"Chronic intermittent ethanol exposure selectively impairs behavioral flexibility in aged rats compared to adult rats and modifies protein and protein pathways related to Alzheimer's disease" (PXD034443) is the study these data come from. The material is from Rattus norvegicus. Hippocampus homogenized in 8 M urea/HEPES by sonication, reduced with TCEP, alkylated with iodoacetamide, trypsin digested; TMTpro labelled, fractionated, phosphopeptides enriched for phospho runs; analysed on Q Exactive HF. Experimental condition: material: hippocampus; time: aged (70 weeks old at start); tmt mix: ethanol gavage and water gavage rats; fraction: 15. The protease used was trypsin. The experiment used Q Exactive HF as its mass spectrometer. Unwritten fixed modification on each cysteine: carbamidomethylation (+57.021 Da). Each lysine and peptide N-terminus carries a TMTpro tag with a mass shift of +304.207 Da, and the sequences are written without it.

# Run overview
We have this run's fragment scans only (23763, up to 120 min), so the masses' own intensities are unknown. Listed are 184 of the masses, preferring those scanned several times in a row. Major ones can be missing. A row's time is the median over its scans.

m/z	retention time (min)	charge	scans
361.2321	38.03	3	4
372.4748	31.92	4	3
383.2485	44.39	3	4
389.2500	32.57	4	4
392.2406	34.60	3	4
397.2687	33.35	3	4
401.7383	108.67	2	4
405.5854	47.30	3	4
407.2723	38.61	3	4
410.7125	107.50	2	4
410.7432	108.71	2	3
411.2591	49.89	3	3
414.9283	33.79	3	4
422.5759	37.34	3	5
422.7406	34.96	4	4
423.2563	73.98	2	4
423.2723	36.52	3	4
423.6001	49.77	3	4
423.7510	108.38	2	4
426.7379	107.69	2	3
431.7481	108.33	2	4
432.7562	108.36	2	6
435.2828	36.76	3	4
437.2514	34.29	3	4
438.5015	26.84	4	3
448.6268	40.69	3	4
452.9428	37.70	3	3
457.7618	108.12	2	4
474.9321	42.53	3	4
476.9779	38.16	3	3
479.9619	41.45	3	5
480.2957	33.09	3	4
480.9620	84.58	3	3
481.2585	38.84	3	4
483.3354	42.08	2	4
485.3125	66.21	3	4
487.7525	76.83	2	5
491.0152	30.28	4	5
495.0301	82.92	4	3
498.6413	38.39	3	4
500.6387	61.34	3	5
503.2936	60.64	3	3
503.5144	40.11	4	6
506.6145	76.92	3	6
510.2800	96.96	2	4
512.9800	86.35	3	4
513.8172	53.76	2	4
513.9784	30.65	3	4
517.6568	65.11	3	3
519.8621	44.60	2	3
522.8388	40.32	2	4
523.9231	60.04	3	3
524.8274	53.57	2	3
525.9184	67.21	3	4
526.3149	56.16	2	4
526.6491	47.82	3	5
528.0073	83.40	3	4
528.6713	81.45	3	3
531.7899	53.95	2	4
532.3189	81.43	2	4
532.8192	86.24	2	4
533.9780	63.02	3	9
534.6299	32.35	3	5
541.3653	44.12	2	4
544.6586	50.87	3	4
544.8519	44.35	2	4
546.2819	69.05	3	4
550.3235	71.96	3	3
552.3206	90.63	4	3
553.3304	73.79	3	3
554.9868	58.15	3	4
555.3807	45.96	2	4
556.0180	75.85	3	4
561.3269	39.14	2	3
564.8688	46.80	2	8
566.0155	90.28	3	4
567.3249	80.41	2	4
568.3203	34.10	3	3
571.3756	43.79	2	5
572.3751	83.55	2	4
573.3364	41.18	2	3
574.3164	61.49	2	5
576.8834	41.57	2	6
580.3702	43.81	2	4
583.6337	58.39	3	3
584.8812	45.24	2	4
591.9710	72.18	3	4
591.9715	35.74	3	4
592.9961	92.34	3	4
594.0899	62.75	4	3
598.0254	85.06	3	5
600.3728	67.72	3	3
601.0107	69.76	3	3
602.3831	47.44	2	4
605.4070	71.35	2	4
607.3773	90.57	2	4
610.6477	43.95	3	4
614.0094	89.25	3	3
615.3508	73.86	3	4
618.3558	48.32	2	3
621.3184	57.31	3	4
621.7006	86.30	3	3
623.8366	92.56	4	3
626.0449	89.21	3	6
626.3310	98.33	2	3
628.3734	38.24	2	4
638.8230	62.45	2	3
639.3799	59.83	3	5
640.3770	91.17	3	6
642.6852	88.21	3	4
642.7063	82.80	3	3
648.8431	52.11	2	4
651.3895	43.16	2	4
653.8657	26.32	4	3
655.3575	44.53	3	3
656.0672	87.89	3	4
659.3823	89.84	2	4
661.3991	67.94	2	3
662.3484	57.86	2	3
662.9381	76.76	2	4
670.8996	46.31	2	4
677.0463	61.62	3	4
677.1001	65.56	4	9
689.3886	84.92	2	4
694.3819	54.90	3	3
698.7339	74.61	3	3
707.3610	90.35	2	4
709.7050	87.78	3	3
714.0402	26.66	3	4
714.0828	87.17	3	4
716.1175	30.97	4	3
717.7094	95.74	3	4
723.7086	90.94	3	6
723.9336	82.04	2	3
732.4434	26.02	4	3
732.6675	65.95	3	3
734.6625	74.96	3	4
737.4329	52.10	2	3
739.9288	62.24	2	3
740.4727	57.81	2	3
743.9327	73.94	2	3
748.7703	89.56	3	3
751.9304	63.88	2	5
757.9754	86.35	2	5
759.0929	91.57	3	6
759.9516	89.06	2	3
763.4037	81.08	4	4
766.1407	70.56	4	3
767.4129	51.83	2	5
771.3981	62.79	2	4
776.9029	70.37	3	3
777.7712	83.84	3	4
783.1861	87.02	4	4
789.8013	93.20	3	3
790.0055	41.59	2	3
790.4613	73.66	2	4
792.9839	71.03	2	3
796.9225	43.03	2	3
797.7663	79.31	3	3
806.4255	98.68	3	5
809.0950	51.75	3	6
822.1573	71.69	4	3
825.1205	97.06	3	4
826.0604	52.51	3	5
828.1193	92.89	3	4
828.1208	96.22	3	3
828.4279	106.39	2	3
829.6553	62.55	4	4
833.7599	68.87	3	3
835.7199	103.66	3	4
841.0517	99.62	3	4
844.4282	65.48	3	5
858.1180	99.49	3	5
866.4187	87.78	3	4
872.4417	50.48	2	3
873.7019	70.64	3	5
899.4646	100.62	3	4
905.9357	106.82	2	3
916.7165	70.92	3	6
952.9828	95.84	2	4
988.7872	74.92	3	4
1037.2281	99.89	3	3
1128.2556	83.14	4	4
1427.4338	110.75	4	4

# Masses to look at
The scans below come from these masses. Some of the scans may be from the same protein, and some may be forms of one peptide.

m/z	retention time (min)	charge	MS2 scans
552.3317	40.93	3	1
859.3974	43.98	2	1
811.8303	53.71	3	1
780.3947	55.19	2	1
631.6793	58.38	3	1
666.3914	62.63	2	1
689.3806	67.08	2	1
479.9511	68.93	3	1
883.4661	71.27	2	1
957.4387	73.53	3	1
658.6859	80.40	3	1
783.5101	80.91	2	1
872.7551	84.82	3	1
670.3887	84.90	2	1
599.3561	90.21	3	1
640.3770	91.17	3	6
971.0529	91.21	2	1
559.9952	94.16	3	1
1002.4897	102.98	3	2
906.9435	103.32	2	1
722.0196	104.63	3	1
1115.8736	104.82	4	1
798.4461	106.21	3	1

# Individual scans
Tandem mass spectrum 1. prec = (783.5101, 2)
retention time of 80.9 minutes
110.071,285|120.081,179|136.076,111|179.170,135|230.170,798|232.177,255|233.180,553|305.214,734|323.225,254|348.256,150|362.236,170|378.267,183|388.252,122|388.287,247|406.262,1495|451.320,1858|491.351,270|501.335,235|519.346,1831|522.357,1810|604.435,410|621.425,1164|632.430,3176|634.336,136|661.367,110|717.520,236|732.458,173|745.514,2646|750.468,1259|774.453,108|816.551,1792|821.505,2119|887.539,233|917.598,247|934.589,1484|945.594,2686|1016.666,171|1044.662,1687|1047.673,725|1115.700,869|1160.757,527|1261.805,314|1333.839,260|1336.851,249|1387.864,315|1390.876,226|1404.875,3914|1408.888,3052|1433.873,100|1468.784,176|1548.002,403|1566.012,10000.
Ion assignments: 451.320 = y1 +K; 522.357 = y2 +A; 621.425 = y3 +V; 750.468 = y4 +E; 821.505 = y5 +A; 934.589 = y6 +L; 1047.673 = y7 +L; 1160.757 = y8 +L; 406.262 = b1 +T; 519.346 = b2 +L; 632.430 = b3 +L; 745.514 = b4 +L; 816.551 = b5 +A; 945.594 = b6 +E; 1044.662 = b7 +V; 1115.700 = b8 +A; 732.458 = y4-H2O; 501.335 = b2-H2O; 378.267 = a1; 491.351 = a2; 604.435 = a3; 717.520 = a4; 917.598 = a6; 1016.666 = a7; 1566.012 = precursor; 305.214 = cleaved tag
Putative peptide: TLLLAEVAK (prob. 99%)

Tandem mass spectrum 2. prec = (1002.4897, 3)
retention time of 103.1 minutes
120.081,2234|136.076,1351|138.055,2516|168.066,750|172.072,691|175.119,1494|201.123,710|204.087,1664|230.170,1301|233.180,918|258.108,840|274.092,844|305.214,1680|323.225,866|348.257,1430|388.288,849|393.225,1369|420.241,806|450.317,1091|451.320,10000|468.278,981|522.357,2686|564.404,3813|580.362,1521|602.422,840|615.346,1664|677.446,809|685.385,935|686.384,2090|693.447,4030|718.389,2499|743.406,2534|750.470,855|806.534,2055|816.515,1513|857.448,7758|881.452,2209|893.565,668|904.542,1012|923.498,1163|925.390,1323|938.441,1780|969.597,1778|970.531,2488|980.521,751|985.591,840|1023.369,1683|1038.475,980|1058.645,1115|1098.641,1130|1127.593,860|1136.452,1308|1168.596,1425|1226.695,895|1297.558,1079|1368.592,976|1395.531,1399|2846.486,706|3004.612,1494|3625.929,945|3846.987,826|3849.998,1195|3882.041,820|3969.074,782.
Ion assignments: 451.320 = y1 +K; 564.404 = y2 +L; 693.447 = y3 +E; 806.534 = y4 +L; 969.597 = y5 +Y; 1098.641 = y6 +E; 1226.695 = y7 +Q; 1023.369 = b6; 1136.452 = b7 +L; 1395.531 = b10 +SDG; 1127.593 = y18-H3PO4++; 925.390 = b6-H3PO4; 1038.475 = b7-H3PO4; 1297.558 = b10-H3PO4; 1368.592 = b11-H3PO4; 136.076 = imm Y; 305.214 = cleaved tag
Putative peptide: SM[Oxidation]DS[Phospho]SDLSDGAVTLQEYLELK (prob. 50%); SM[Oxidation]DSS[Phospho]DLSDGAVTLQEYLELK (prob. 40%); S[Phospho]M[Oxidation]DSSDLSDGAVTLQEYLELK (prob. 5%)
The doubt is over which residue is modified.

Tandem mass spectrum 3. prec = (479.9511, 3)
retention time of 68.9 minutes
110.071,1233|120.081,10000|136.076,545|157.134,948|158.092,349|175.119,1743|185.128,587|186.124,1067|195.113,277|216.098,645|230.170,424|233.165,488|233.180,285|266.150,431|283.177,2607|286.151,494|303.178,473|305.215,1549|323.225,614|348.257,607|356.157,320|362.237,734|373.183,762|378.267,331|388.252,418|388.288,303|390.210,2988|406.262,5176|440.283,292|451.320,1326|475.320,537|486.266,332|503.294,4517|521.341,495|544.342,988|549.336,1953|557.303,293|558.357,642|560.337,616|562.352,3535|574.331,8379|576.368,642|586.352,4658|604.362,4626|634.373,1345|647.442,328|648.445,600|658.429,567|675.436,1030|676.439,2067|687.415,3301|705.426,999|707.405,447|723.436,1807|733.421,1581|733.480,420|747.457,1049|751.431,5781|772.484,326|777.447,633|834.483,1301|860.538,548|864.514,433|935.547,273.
Ion assignments: 175.119 = y1 +R; 303.178 = y2 +Q; 390.210 = y3 +S; 503.294 = y4 +L; 574.331 = y5 +A; 687.415 = y6 +L; 834.483 = y7 +F; 406.262 = b1 +T; 604.362 = b3 +PT; 751.431 = b4 +F; 864.514 = b5 +L; 935.547 = b6 +A; 158.092 = y1-NH3; 286.151 = y2-NH3; 373.183 = y3-NH3; 486.266 = y4-NH3; 557.303 = y5-NH3; 586.352 = b3-H2O; 733.421 = b4-H2O; 378.267 = a1; 475.320 = a2; 576.368 = a3; 723.436 = a4; 157.134 = LA-CO internal; 185.128 = LA internal; 216.098 = SQ internal; 120.081 = imm F; 305.215 = cleaved tag
Putative peptide: TPTFLALSQR (prob. 99%)

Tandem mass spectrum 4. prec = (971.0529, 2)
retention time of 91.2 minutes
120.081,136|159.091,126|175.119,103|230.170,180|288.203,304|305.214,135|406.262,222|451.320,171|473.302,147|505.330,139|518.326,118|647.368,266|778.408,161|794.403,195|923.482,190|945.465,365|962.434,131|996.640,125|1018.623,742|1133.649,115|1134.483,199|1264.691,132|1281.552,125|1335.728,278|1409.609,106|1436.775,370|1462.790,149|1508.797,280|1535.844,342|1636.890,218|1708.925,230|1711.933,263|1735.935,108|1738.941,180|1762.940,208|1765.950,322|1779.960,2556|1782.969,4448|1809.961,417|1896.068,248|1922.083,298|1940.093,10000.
Ion assignments: 451.320 = y1 +K; 996.640 = y6; 1133.649 = y7 +D[Cation:Na]; 1264.691 = y8 +M; 1335.728 = y9 +A; 1436.775 = y10 +T; 1535.844 = y11 +V; 406.262 = b1 +T; 505.330 = b2 +V; 945.465 = b6; 305.214 = cleaved tag
Putative peptide: TVTAMDVVYALK with a sodium ion in place of a proton (+21.982 Da) (unlocalised) (prob. 40%)

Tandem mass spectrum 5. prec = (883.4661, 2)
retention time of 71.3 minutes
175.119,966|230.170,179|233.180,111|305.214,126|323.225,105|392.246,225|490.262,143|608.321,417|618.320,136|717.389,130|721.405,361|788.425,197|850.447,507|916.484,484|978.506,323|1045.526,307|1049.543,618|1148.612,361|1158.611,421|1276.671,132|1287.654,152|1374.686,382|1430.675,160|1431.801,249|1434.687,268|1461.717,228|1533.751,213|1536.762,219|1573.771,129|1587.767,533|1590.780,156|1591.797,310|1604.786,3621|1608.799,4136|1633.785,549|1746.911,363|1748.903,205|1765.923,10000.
Ion assignments: 175.119 = y1 +R; 490.262 = y4 +SLD; 618.320 = y5 +Q; 717.389 = y6 +V; 788.425 = y7 +A; 916.484 = y8 +Q; 1045.526 = y9 +E; 1158.611 = y10 +I; 1287.654 = y11 +E; 1374.686 = y12 +S; 392.246 = b1 +S; 608.321 = b3 +SE; 721.405 = b4 +I; 850.447 = b5 +E; 978.506 = b6 +Q; 1049.543 = b7 +A; 1148.612 = b8 +V; 1276.671 = b9 +Q; 1765.923 = precursor; 305.214 = cleaved tag
Putative peptide: SSEIEQAVQSLDR (prob. 99%)

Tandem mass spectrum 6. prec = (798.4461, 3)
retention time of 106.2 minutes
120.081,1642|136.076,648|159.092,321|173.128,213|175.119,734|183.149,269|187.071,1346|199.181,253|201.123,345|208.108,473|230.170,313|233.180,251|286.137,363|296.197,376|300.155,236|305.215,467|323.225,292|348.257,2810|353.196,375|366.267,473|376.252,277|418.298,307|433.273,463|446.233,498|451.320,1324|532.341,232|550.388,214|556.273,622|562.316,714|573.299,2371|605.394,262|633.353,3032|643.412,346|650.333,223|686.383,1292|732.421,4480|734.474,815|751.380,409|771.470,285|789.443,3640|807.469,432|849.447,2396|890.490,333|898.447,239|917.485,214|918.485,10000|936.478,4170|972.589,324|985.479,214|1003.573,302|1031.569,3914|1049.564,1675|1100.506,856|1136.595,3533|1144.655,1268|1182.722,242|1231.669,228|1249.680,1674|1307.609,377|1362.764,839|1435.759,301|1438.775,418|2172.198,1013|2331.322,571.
Ion assignments: 175.119 = y1 +R; 573.299 = y5; 686.383 = y6 +L; 849.447 = y7 +Y; 936.478 = y8 +S; 1049.564 = y9 +L; 1136.595 = y10 +S; 1249.680 = y11 +L; 1362.764 = y12 +L; 376.252 = b1 +A; 562.316 = b3 +AD; 633.353 = b4 +A; 732.421 = b5 +V; 789.443 = b6 +G; 918.485 = b7 +E; 1031.569 = b8 +I; 1144.655 = b9 +L; 556.273 = y5-NH3; 1231.669 = y11-H2O; 348.257 = a1; 890.490 = a7; 1003.573 = a8; 173.128 = LS-CO internal; 187.071 = AD internal; 201.123 = LS internal; 286.137 = DAV internal; 300.155 = GEI internal; 136.076 = imm Y; 305.215 = cleaved tag
Putative peptide: AADAVGEILLSLSYLPTAER (prob. 99%)

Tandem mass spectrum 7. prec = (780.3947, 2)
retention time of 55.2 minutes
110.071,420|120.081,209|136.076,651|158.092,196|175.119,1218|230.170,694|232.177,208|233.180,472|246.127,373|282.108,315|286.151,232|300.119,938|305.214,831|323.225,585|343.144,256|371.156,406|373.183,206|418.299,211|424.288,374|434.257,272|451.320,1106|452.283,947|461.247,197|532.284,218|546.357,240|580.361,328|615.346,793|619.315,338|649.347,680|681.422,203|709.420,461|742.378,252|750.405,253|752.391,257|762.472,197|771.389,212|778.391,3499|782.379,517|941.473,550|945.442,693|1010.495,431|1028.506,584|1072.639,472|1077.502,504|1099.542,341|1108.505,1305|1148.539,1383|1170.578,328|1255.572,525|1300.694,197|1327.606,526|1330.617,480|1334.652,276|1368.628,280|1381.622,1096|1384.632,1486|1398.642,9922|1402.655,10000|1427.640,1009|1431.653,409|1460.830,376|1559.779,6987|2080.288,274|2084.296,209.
Ion assignments: 175.119 = y1 +R; 461.247 = y4 +ASQ; 532.284 = y5 +A; 619.315 = y6 +S; 782.379 = y7 +Y; 945.442 = y8 +Y; 1108.505 = y9 +Y; 452.283 = b1 +F; 615.346 = b2 +Y; 941.473 = b4 +YY; 1028.506 = b5 +S; 1099.542 = b6 +A; 1170.578 = b7 +A; 158.092 = y1-NH3; 286.151 = y2-NH3; 373.183 = y3-NH3; 1010.495 = b5-H2O; 424.288 = a1; 771.389 = precursor-H2O++; 1559.779 = precursor; 120.081 = imm F; 136.076 = imm Y; 305.214 = cleaved tag
Putative peptide: FYYYSAASQR (prob. 99%)

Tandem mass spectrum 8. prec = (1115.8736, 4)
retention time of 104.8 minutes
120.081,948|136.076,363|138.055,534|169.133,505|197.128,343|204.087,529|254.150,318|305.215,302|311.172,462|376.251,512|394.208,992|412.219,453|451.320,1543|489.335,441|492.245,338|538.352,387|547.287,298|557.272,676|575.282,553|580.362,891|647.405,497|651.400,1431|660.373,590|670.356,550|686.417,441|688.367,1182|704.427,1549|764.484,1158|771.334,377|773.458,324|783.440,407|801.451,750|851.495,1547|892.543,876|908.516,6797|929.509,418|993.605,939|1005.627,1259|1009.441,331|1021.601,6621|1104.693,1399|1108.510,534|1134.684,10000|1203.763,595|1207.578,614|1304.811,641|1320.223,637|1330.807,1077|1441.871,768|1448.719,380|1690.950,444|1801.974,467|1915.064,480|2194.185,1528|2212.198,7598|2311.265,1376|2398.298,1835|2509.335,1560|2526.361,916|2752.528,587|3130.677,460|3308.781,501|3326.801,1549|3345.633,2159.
Ion assignments: 451.320 = y1 +K; 580.362 = y2 +E; 651.400 = y3 +A; 764.484 = y4 +L; 892.543 = y5 +Q; 1005.627 = y6 +L; 1104.693 = y7 +V; 1203.763 = y8 +V; 1304.811 = y9 +T; 1441.871 = y10 +H; 1801.974 = y13 +NMD; 1915.064 = y14 +L; 2212.198 = y17 +PAE; 2311.265 = y18 +V; 2398.298 = y19 +S; 2526.361 = y20 +Q; 1320.223 = y21++ +I; 2752.528 = y22 +L; 3130.677 = y26; 3326.801 = y28 +PV; 376.251 = b1 +A; 489.335 = b2 +L; 647.405 = b4 +GT; 704.427 = b5 +G; 851.495 = b6 +F; 908.516 = b7 +G; 1021.601 = b8 +I; 1134.684 = b9 +I; 1330.807 = b11 +PV; 2194.185 = y17-H2O; 2509.335 = y20-NH3; 3308.781 = y28-H2O; 686.417 = b5-H2O; 1690.950 = b15-H2O; 993.605 = a8; 169.133 = PV-CO internal; 197.128 = PV internal; 254.150 = PVG internal; 311.172 = PVGG internal; 412.219 = QSVP internal; 575.282 = PVGGTY internal; 120.081 = imm F; 136.076 = imm Y; 305.215 = cleaved tag
Putative peptide: ALGTGFGIIPVGGTYLIQSVPAELNMDHTVVLQLAEK (prob. 99%)

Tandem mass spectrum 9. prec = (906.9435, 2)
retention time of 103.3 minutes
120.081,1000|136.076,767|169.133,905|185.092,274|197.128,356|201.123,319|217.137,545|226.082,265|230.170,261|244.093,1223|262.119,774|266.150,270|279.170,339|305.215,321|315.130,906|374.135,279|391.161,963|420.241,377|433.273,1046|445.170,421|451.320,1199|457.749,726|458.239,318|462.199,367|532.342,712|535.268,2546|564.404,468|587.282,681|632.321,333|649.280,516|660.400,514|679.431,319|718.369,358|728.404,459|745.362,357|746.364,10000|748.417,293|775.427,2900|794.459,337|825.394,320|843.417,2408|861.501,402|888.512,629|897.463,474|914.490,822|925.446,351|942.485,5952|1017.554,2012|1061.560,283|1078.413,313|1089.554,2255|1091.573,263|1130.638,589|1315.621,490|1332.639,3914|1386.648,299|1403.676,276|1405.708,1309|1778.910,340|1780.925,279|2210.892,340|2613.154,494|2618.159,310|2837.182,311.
Ion assignments: 279.170 = y2 +IF; 420.241 = b1 +D; 535.268 = b2 +D; 632.321 = b3 +P; 746.364 = b4 +N; 843.417 = b5 +P; 942.485 = b6 +V; 1089.554 = b7 +F; 1332.639 = b9 +NE; 1403.676 = b10 +A; 1315.621 = b9-NH3; 1386.648 = b10-NH3; 718.369 = a4; 914.490 = a6; 1061.560 = a7; 169.133 = PV-CO internal; 197.128 = PV internal; 226.082 = NE-H2O internal; 244.093 = NE internal; 262.119 = FN internal; 315.130 = NEA internal; 391.161 = FNE internal; 458.239 = NPVF internal; 462.199 = FNEA internal; 587.282 = PVFNE internal; 120.081 = imm F; 305.215 = cleaved tag
Putative peptide: DDPNPVFNEAMIF (prob. 99%)

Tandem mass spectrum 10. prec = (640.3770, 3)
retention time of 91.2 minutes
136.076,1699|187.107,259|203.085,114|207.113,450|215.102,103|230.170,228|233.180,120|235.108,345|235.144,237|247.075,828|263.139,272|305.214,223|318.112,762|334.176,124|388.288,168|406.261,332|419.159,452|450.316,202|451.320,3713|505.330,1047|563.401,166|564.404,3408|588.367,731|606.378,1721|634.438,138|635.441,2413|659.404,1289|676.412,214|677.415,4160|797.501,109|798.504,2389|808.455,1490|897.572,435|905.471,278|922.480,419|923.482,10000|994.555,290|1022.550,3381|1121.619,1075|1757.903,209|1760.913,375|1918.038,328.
Ion assignments: 451.320 = y1 +K; 564.404 = y2 +L; 635.441 = y3 +A; 798.504 = y4 +Y; 897.572 = y5 +V; 406.261 = b1 +T; 505.330 = b2 +V; 606.378 = b3 +T; 677.415 = b4 +A; 808.455 = b5 +M; 923.482 = b6 +D; 1022.550 = b7 +V; 1121.619 = b8 +V; 588.367 = b3-H2O; 659.404 = b4-H2O; 905.471 = b6-H2O; 994.555 = a7; 187.107 = DV-CO internal; 203.085 = AM internal; 207.113 = YA-CO internal; 215.102 = DV internal; 235.108 = YA internal; 235.144 = VY-CO internal; 247.075 = MD internal; 263.139 = VY internal; 318.112 = AMD internal; 334.176 = VYA internal; 419.159 = TAMD internal; 136.076 = imm Y; 305.214 = cleaved tag
Putative peptide: TVTAMDVVYALK (prob. 99%)

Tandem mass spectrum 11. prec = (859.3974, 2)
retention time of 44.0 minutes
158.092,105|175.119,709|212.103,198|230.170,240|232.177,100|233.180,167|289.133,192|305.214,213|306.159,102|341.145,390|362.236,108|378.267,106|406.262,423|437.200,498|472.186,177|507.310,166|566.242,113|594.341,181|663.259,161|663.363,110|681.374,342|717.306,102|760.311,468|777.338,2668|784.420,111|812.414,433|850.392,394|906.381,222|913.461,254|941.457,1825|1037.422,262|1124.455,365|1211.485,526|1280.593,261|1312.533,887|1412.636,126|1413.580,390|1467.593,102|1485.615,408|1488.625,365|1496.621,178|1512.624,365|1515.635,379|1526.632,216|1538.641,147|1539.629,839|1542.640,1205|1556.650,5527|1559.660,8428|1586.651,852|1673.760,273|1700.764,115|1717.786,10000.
Ion assignments: 175.119 = y1 +R; 306.159 = y2 +M; 437.200 = y3 +M; 566.242 = y4 +E; 777.338 = y6 +PN; 906.381 = y7 +E; 1037.422 = y8 +M; 1124.455 = y9 +S; 1211.485 = y10 +S; 1312.533 = y11 +T; 406.262 = b1 +T; 507.310 = b2 +T; 594.341 = b3 +S; 681.374 = b4 +S; 812.414 = b5 +M; 941.457 = b6 +E; 1412.636 = b10; 158.092 = y1-NH3; 289.133 = y2-NH3; 663.259 = y5-NH3; 760.311 = y6-NH3; 663.363 = b4-H2O; 378.267 = a1; 784.420 = a5; 913.461 = a6; 850.392 = precursor-H2O++; 1717.786 = precursor; 341.145 = EPN internal; 472.186 = MEPN internal; 305.214 = cleaved tag
Putative peptide: TTSSMEPNEMMR (prob. 99%)

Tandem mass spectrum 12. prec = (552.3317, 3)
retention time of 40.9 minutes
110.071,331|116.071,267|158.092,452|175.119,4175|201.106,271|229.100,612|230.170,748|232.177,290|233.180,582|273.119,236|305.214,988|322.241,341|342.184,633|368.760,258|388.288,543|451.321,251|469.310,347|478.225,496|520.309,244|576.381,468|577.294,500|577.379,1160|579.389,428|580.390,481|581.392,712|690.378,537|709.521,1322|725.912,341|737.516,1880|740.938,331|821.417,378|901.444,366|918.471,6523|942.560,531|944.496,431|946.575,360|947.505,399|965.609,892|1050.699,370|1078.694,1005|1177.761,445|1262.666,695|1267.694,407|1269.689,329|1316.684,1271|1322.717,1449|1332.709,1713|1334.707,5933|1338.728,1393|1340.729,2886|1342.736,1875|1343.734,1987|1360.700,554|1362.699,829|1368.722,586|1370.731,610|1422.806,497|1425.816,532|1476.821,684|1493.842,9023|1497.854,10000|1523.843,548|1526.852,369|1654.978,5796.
Ion assignments: 175.119 = y1 +R; 478.225 = y4 +TSD; 577.294 = y5 +V; 690.378 = y6 +I; 821.417 = y7 +M; 918.471 = y8 +P; 737.516 = b1 +K; 965.609 = b3 +PM; 1078.694 = b4 +I; 1177.761 = b5 +V; 740.938 = b8++ +TSD; 158.092 = y1-NH3; 273.119 = y2-NH3; 901.444 = y8-NH3; 709.521 = a1; 1050.699 = a4; 1654.978 = precursor; 342.184 = PMI internal; 305.214 = cleaved tag
Putative peptide: KPMIVTSDR (prob. 99%)

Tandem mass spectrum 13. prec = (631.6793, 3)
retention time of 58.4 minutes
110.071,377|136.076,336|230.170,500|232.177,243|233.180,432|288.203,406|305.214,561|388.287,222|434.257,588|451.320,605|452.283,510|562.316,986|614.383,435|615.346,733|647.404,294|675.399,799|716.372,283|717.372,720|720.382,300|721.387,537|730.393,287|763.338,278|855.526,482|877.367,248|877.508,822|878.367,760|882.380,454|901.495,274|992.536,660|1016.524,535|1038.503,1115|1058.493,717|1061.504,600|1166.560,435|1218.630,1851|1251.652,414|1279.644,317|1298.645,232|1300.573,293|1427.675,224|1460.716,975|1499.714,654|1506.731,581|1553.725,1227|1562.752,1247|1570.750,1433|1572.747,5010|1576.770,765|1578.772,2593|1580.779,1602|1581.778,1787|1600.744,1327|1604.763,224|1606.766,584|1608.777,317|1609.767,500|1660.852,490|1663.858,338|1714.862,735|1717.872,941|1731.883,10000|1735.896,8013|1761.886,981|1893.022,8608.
Ion assignments: 451.320 = y1 +K; 614.383 = y2 +Y; 855.526 = y4 +QL; 992.536 = y5 +D[Cation:Na]; 1218.630 = y7 +PE; 730.393 = y9++ +QI; 434.257 = b1 +E; 562.316 = b2 +Q; 675.399 = b3 +I; 901.495 = b5 +PE; 1038.503 = b6 +D[Cation:Na]; 1166.560 = b7 +Q; 1279.644 = b8 +L; 721.387 = y9-H2O++; 647.404 = a3; 1251.652 = a8; 1893.022 = precursor; 136.076 = imm Y; 305.214 = cleaved tag
Putative peptide: EQIPEDQLYK with a sodium ion in place of a proton (+21.982 Da) (unlocalised) (prob. 40%)

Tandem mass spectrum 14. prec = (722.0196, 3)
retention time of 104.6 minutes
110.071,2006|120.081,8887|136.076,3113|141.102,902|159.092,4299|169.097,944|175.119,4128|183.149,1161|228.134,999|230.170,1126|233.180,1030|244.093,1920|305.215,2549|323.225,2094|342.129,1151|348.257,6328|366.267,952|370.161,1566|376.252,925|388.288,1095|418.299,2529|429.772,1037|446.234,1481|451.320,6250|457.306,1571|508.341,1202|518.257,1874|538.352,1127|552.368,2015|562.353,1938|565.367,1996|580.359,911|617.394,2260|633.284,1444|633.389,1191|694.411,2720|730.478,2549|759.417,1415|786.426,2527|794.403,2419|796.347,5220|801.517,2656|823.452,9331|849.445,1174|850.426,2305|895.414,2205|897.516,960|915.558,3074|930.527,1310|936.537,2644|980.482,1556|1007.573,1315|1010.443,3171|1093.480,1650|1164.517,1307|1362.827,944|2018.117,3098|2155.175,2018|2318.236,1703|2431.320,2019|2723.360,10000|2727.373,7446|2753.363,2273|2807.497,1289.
Ion assignments: 175.119 = y1 +R; 518.257 = y4 +EVD; 633.284 = y5 +D; 796.347 = y6 +Y; 895.414 = y7 +V; 1010.443 = y8 +D; 418.299 = b1 +L; 565.367 = b2 +F; 694.411 = b3 +E; 823.452 = b4 +E; 936.537 = b5 +L; 1007.573 = b6 +A; 1093.480 = y9-CH4SO; 1164.517 = y10-CH4SO; 120.081 = imm F; 136.076 = imm Y; 305.215 = cleaved tag
Putative peptide: LFEELAM[Oxidation]DVYDEVDR (prob. 99%)

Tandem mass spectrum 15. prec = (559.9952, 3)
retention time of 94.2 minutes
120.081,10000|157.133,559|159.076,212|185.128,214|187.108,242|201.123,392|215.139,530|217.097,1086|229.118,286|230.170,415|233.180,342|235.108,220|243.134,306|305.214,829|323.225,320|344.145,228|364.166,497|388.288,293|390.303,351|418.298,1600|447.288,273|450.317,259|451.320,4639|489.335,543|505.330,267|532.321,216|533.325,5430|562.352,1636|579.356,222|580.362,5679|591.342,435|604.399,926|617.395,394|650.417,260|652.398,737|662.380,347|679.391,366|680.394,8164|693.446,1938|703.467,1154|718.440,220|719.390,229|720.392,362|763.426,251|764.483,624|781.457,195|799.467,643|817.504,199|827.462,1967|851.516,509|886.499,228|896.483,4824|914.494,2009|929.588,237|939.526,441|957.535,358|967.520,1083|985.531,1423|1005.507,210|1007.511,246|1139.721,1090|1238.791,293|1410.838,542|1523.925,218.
Ion assignments: 451.320 = y1 +K; 580.362 = y2 +E; 693.446 = y3 +L; 764.483 = y4 +A; 851.516 = y5 +S; 418.298 = b1 +I; 533.325 = b2 +D; 680.394 = b3 +F; 827.462 = b4 +F; 914.494 = b5 +S; 985.531 = b6 +A; 562.352 = y2-H2O; 662.380 = b3-H2O; 896.483 = b5-H2O; 967.520 = b6-H2O; 390.303 = a1; 505.330 = a2; 652.398 = a3; 799.467 = a4; 886.499 = a5; 957.535 = a6; 157.133 = AL-CO internal; 159.076 = SA internal; 185.128 = AL internal; 215.139 = LE-CO internal; 217.097 = FS-H2O internal; 235.108 = FS internal; 243.134 = LE internal; 120.081 = imm F; 305.214 = cleaved tag
Putative peptide: IDFFSALEK (prob. 99%)

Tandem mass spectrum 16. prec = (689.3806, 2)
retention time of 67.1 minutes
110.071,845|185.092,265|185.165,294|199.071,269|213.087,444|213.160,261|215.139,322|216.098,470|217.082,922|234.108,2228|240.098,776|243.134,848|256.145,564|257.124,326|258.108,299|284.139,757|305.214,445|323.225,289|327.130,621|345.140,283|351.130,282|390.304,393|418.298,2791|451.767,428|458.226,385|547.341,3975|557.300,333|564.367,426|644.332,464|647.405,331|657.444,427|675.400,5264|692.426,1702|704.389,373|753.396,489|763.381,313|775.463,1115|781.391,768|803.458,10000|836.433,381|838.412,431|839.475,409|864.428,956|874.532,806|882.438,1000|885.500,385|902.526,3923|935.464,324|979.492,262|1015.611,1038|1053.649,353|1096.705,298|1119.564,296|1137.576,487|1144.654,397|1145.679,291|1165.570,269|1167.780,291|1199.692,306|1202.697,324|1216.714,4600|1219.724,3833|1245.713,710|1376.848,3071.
Ion assignments: 234.108 = y2 +TN; 418.298 = b1 +L; 547.341 = b2 +E; 675.400 = b3 +Q; 803.458 = b4 +Q; 902.526 = b5 +V; 1015.611 = b6 +L; 1144.654 = b7 +E; 216.098 = y2-H2O; 217.082 = y2-NH3; 345.140 = y3-H2O; 458.226 = y4-H2O; 885.500 = b5-NH3; 390.304 = a1; 647.405 = a3; 775.463 = a4; 874.532 = a5; 185.165 = VL-CO internal; 213.160 = VL internal; 215.139 = LE-CO internal; 240.098 = EQ-H2O internal; 243.134 = LE internal; 257.124 = QQ internal; 258.108 = EQ internal; 305.214 = cleaved tag
Putative peptide: LEQQVLETN (prob. 99%)

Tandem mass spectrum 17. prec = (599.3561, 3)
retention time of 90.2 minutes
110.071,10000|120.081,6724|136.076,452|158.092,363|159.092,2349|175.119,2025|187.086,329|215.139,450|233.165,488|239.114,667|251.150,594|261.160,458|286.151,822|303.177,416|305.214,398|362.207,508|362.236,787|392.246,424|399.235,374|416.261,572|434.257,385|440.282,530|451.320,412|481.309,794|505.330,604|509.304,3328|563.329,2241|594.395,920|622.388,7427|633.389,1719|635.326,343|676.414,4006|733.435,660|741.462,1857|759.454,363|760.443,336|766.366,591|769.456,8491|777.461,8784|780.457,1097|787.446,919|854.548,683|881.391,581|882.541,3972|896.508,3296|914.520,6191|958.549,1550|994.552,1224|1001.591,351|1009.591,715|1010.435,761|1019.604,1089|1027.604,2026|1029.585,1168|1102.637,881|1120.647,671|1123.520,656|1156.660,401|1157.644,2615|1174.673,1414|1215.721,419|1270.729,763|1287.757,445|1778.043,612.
Ion assignments: 175.119 = y1 +R; 303.177 = y2 +Q; 416.261 = y3 +I; 563.329 = y4 +F; 676.414 = y5 +L; 777.461 = y6 +T; 914.520 = y7 +H; 1027.604 = y8 +L; 1174.673 = y9 +F; 1287.757 = y10 +L; 362.236 = b1 +G; 509.304 = b2 +F; 622.388 = b3 +L; 769.456 = b4 +F; 882.541 = b5 +L; 1019.604 = b6 +H; 1120.647 = b7 +T; 158.092 = y1-NH3; 286.151 = y2-NH3; 399.235 = y3-NH3; 759.454 = y6-H2O; 896.508 = y7-H2O; 1009.591 = y8-H2O; 1156.660 = y9-H2O; 1157.644 = y9-NH3; 1270.729 = y10-NH3; 1001.591 = b6-H2O; 1102.637 = b7-H2O; 1215.721 = b8-H2O; 481.309 = a2; 594.395 = a3; 741.462 = a4; 854.548 = a5; 215.139 = TL internal; 233.165 = FL-CO internal; 239.114 = HT internal; 251.150 = LH internal; 261.160 = FL internal; 362.207 = TLF internal; 110.071 = imm H; 120.081 = imm F; 305.214 = cleaved tag
Putative peptide: GFLFLHTLFIQR (prob. 99%)

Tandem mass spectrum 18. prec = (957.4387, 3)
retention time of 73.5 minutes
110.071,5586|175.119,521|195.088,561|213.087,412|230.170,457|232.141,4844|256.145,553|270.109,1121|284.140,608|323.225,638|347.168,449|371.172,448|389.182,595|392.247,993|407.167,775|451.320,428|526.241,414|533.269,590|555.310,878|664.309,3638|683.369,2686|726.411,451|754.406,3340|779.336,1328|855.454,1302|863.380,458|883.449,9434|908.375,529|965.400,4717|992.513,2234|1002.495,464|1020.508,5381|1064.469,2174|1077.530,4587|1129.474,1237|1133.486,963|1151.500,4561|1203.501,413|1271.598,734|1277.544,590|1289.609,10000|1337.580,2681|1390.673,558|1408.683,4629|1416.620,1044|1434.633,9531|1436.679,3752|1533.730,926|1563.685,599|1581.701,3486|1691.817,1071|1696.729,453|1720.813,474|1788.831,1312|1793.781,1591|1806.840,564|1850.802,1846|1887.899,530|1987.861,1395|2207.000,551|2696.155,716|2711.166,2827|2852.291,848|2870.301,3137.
Ion assignments: 175.119 = y1 +R; 232.141 = y2 +G; 347.168 = y3 +D; 533.269 = y5 +SV; 664.309 = y6 +M; 779.336 = y7 +D; 908.375 = y8 +E; 965.400 = y9 +G; 1064.469 = y10 +V; 1151.500 = y11 +S; 1337.580 = y12 +W; 1434.633 = y13 +P; 1581.701 = y14 +F; 1696.729 = y15 +D; 1793.781 = y16 +P; 1850.802 = y17 +G; 1987.861 = y18 +H; 392.247 = b1 +S; 555.310 = b2 +Y; 683.369 = b3 +Q; 754.406 = b4 +A; 883.449 = b5 +E; 1020.508 = b6 +H; 1077.530 = b7 +G; 1289.609 = b9 +PD; 1436.679 = b10 +F; 1533.730 = b11 +P; 1806.840 = b13 +WS; 2207.000 = b17; 1133.486 = y11-H2O; 1416.620 = y13-H2O; 1563.685 = y14-H2O; 1002.495 = b6-H2O; 1271.598 = b9-H2O; 1788.831 = b13-H2O; 1887.899 = b14-H2O; 726.411 = a4; 855.454 = a5; 992.513 = a6; 1408.683 = a10; 2870.301 = precursor; 195.088 = HG internal; 213.087 = PD internal; 256.145 = PW-CO internal; 270.109 = GPD internal; 284.140 = PW internal; 371.172 = PWS internal; 407.167 = HGPD internal; 110.071 = imm H
Putative peptide: SYQAEHGPDFPWSVGEDMSVDGR (prob. 99%)

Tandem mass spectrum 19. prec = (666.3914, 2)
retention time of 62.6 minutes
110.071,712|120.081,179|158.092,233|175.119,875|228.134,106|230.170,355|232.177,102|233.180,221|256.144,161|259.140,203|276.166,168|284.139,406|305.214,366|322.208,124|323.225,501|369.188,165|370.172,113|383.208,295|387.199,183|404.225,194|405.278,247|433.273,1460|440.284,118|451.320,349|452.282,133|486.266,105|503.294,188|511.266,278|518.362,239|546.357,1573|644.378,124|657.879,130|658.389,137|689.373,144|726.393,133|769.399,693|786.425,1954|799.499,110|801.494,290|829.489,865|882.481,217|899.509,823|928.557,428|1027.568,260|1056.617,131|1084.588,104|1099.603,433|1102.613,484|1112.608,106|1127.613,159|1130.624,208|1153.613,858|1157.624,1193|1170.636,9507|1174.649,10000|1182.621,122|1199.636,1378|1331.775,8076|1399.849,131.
Ion assignments: 175.119 = y1 +R; 276.166 = y2 +T; 404.225 = y3 +Q; 503.294 = y4 +V; 689.373 = y5 +W; 786.425 = y6 +P; 899.509 = y7 +L; 433.273 = b1 +Q; 546.357 = b2 +L; 829.489 = b4 +PW; 928.557 = b5 +V; 1056.617 = b6 +Q; 158.092 = y1-NH3; 259.140 = y2-NH3; 387.199 = y3-NH3; 486.266 = y4-NH3; 769.399 = y6-NH3; 882.481 = y7-NH3; 405.278 = a1; 518.362 = a2; 801.494 = a4; 657.879 = precursor-NH3++; 1331.775 = precursor; 383.208 = PWV internal; 511.266 = PWVQ internal; 305.214 = cleaved tag
Putative peptide: QLPWVQTR (prob. 99%)

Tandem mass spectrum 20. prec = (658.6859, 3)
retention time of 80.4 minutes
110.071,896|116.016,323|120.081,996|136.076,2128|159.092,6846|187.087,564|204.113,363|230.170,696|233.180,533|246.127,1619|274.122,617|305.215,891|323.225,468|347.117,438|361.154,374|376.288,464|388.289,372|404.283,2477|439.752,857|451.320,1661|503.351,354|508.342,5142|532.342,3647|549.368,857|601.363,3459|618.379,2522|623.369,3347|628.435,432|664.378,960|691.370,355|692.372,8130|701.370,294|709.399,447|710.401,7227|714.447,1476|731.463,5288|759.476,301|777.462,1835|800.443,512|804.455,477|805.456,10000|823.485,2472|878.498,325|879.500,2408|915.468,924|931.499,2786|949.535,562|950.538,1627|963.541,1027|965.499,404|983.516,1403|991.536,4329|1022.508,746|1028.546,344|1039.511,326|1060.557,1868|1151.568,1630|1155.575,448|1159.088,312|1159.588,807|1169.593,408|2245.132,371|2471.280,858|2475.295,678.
Ion assignments: 451.320 = y1 +K; 508.342 = y2 +G; 623.369 = y3 +D; 710.401 = y4 +S; 823.485 = y5 +L; 983.516 = y6 +C; 1169.593 = y7 +W; 404.283 = b1 +V; 532.342 = b2 +Q; 692.372 = b3 +C; 805.456 = b4 +L; 991.536 = b5 +W; 1151.568 = b6 +C; 965.499 = y6-H2O; 376.288 = a1; 664.378 = a3; 777.462 = a4; 963.541 = a5; 246.127 = CL-CO internal; 274.122 = CL internal; 347.117 = WC internal; 361.154 = CLS internal; 159.092 = imm W; 305.215 = cleaved tag
Putative peptide: VQCLWCLSDGK (prob. 99%)

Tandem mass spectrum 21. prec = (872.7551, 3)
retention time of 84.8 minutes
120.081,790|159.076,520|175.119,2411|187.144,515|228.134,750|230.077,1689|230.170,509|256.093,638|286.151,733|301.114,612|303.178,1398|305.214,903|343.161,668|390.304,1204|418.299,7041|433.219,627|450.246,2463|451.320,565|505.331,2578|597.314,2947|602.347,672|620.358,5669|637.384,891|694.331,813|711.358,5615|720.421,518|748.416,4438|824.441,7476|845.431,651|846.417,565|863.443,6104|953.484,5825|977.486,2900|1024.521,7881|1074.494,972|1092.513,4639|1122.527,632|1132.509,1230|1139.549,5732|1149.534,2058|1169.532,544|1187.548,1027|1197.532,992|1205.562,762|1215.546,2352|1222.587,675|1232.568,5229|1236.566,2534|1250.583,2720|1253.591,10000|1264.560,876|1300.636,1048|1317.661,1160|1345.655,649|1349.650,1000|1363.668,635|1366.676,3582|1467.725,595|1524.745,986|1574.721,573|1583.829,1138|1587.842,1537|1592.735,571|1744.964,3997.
Ion assignments: 175.119 = y1 +R; 303.178 = y2 +Q; 450.246 = y3 +F; 597.314 = y4 +F; 711.358 = y5 +N; 824.441 = y6 +L; 953.484 = y7 +E; 1024.521 = y8 +A; 1139.549 = y9 +D; 1253.591 = y10 +N; 1366.676 = y11 +L; 1467.725 = y12 +T; 1524.745 = y13 +G; 418.299 = b1 +I; 505.331 = b2 +S; 620.358 = b3 +D; 748.416 = b4 +Q; 863.443 = b5 +D; 977.486 = b6 +N; 1092.513 = b7 +D; 1149.534 = b8 +G; 1250.583 = b9 +T; 1363.668 = b10 +L; 1592.735 = b12 +ND; 286.151 = y2-NH3; 433.219 = y3-NH3; 694.331 = y5-NH3; 1122.527 = y9-NH3; 1236.566 = y10-NH3; 1349.650 = y11-NH3; 602.347 = b3-H2O; 845.431 = b5-H2O; 846.417 = b5-NH3; 1074.494 = b7-H2O; 1132.509 = b8-NH3; 1232.568 = b9-H2O; 1345.655 = b10-H2O; 1574.721 = b12-H2O; 390.304 = a1; 720.421 = a4; 1222.587 = a9; 159.076 = GT internal; 228.134 = LN internal; 230.077 = DN internal; 301.114 = NDA internal; 343.161 = LND internal; 120.081 = imm F; 305.214 = cleaved tag
Putative peptide: ISDQDNDGTLNDAELNFFQR (prob. 99%)

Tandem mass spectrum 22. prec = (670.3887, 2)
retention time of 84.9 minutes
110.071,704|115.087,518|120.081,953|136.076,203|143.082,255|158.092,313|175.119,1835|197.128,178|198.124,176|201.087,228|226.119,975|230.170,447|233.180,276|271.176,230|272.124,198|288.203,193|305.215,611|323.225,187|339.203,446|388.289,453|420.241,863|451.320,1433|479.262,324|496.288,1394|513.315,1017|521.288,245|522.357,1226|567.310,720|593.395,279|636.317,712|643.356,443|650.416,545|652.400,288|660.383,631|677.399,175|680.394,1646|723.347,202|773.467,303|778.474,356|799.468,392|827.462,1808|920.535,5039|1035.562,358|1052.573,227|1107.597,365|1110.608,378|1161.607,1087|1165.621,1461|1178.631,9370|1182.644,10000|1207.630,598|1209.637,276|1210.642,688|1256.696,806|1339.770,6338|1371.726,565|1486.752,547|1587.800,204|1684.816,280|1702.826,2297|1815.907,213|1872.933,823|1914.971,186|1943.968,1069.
Ion assignments: 175.119 = y1 +R; 288.203 = y2 +L; 513.315 = y4 +PQ; 660.383 = y5 +F; 773.467 = y6 +L; 920.535 = y7 +F; 420.241 = b1 +D; 567.310 = b2 +F; 680.394 = b3 +L; 827.462 = b4 +F; 1052.573 = b6 +PQ; 158.092 = y1-NH3; 271.176 = y2-NH3; 496.288 = y4-NH3; 643.356 = y5-NH3; 652.400 = a3; 799.468 = a4; 1339.770 = precursor; 339.203 = PQL internal; 120.081 = imm F; 305.215 = cleaved tag
Putative peptide: DFLFPQLR (prob. 99%)

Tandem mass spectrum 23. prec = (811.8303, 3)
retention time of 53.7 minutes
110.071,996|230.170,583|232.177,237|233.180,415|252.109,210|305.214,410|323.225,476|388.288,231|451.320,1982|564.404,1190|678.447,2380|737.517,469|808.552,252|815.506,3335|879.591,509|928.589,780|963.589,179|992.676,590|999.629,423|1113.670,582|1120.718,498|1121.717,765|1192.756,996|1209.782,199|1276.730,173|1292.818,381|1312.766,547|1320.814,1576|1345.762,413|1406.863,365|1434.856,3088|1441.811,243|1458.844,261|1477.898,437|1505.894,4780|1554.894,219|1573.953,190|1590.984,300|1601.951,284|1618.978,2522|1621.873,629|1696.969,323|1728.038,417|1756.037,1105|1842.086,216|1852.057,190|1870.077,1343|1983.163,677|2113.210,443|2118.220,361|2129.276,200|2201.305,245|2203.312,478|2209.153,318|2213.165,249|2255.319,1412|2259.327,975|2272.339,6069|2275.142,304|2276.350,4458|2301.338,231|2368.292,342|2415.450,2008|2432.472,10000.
Ion assignments: 451.320 = y1 +K; 564.404 = y2 +I; 678.447 = y3 +N; 815.506 = y4 +H; 928.589 = y5 +L; 999.629 = y6 +A; 1113.670 = y7 +N; 1312.766 = y9 +AQ; 1441.811 = y10 +E; 1554.894 = y11 +L; 1696.969 = y13 +AA; 737.517 = b1 +K; 808.552 = b2 +A; 879.591 = b3 +A; 992.676 = b4 +L; 1121.717 = b5 +E; 1192.756 = b6 +A; 1320.814 = b7 +Q; 1434.856 = b8 +N; 1505.894 = b9 +A; 1618.978 = b10 +L; 1756.037 = b11 +H; 1870.077 = b12 +N; 1983.163 = b13 +I; 1601.951 = b10-NH3; 1852.057 = b12-H2O; 1292.818 = a7; 1406.863 = a8; 1477.898 = a9; 1590.984 = a10; 1728.038 = a11; 1842.086 = a12; 252.109 = HN internal; 110.071 = imm H; 305.214 = cleaved tag
Putative peptide: KAALEAQNALHNIK (prob. 99%)

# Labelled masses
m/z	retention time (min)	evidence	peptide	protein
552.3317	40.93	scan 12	KPMIVTSDR	Arhgap39
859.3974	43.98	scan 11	TTSSMEPNEMMR	Mark2
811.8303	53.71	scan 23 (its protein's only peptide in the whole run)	KAALEAQNALHNIK	Celf2 (rests on one peptide)
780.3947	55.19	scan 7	FYYYSAASQR	Arhgap39
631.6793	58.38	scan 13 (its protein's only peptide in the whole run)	EQIPEDQLYK with a sodium ion in place of a proton (+21.982 Da) (unlocalised) (only a guess)	Atp2b3, if the peptide is right (rests on one peptide)
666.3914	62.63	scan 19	QLPWVQTR	Arhgap39
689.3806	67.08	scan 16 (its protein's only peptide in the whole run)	LEQQVLETN	C18h5orf63 (rests on one peptide)
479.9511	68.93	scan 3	TPTFLALSQR	Nwd2
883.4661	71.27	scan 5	SSEIEQAVQSLDR	Arpc5l
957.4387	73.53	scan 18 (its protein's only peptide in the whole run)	SYQAEHGPDFPWSVGEDMSVDGR	Abhd16a (rests on one peptide)
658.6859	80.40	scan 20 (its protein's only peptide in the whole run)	VQCLWCLSDGK	Wdr26 (rests on one peptide)
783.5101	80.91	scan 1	TLLLAEVAK	Nwd2
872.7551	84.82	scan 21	ISDQDNDGTLNDAELNFFQR	Rhot1
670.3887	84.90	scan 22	DFLFPQLR	Rab3gap2
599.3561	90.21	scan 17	GFLFLHTLFIQR	Rhot1
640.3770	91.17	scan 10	TVTAMDVVYALK	H4c2
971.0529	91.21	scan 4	TVTAMDVVYALK with a sodium ion in place of a proton (+21.982 Da) (unlocalised) (only a guess)	H4c2, if the peptide is right
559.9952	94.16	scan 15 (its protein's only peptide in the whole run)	IDFFSALEK	Ssh2 (rests on one peptide)
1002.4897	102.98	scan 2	SM[Oxidation]DS[Phospho]SDLSDGAVTLQEYLELK (site uncertain)	Git1
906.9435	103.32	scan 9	DDPNPVFNEAMIF	Syt12
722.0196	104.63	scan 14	LFEELAM[Oxidation]DVYDEVDR	Git1 (or a close relative)
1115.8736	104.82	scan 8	ALGTGFGIIPVGGTYLIQSVPAELNMDHTVVLQLAEK	Snf8
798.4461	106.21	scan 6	AADAVGEILLSLSYLPTAER	Syt12

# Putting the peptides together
- Scans 1 and 3: 2 peptides of NACHT and WD repeat domain containing 2 (Nwd2, A0A0G2JZT1). These scans cover residues 435-443 and 1630-1639 of its 1754 residues.
- Scans 2 and 14: 2 peptides of ARF GTPase-activating protein GIT1 (Git1, Q9Z272). These scans cover residues 284-298 and 419-439 of its 770 residues. 1 of the peptides could also come from a close relative.
- Scans 6 and 9: 2 peptides of Synaptotagmin-12 (Syt12, P97610). These scans cover residues 280-299 and 344-356 of its 421 residues.
- Scans 7, 12 and 19: 3 peptides of Rho GTPase-activating protein 39 (Arhgap39, A6HSD4). These scans cover residues 82-91, 724-732 and 933-940 of its 1203 residues.
- Scans 17 and 21: 2 peptides of Ras homolog gene family member T1 (Rhot1, A0A0G2K777). These scans cover residues 208-227 and 263-274 of its 752 residues.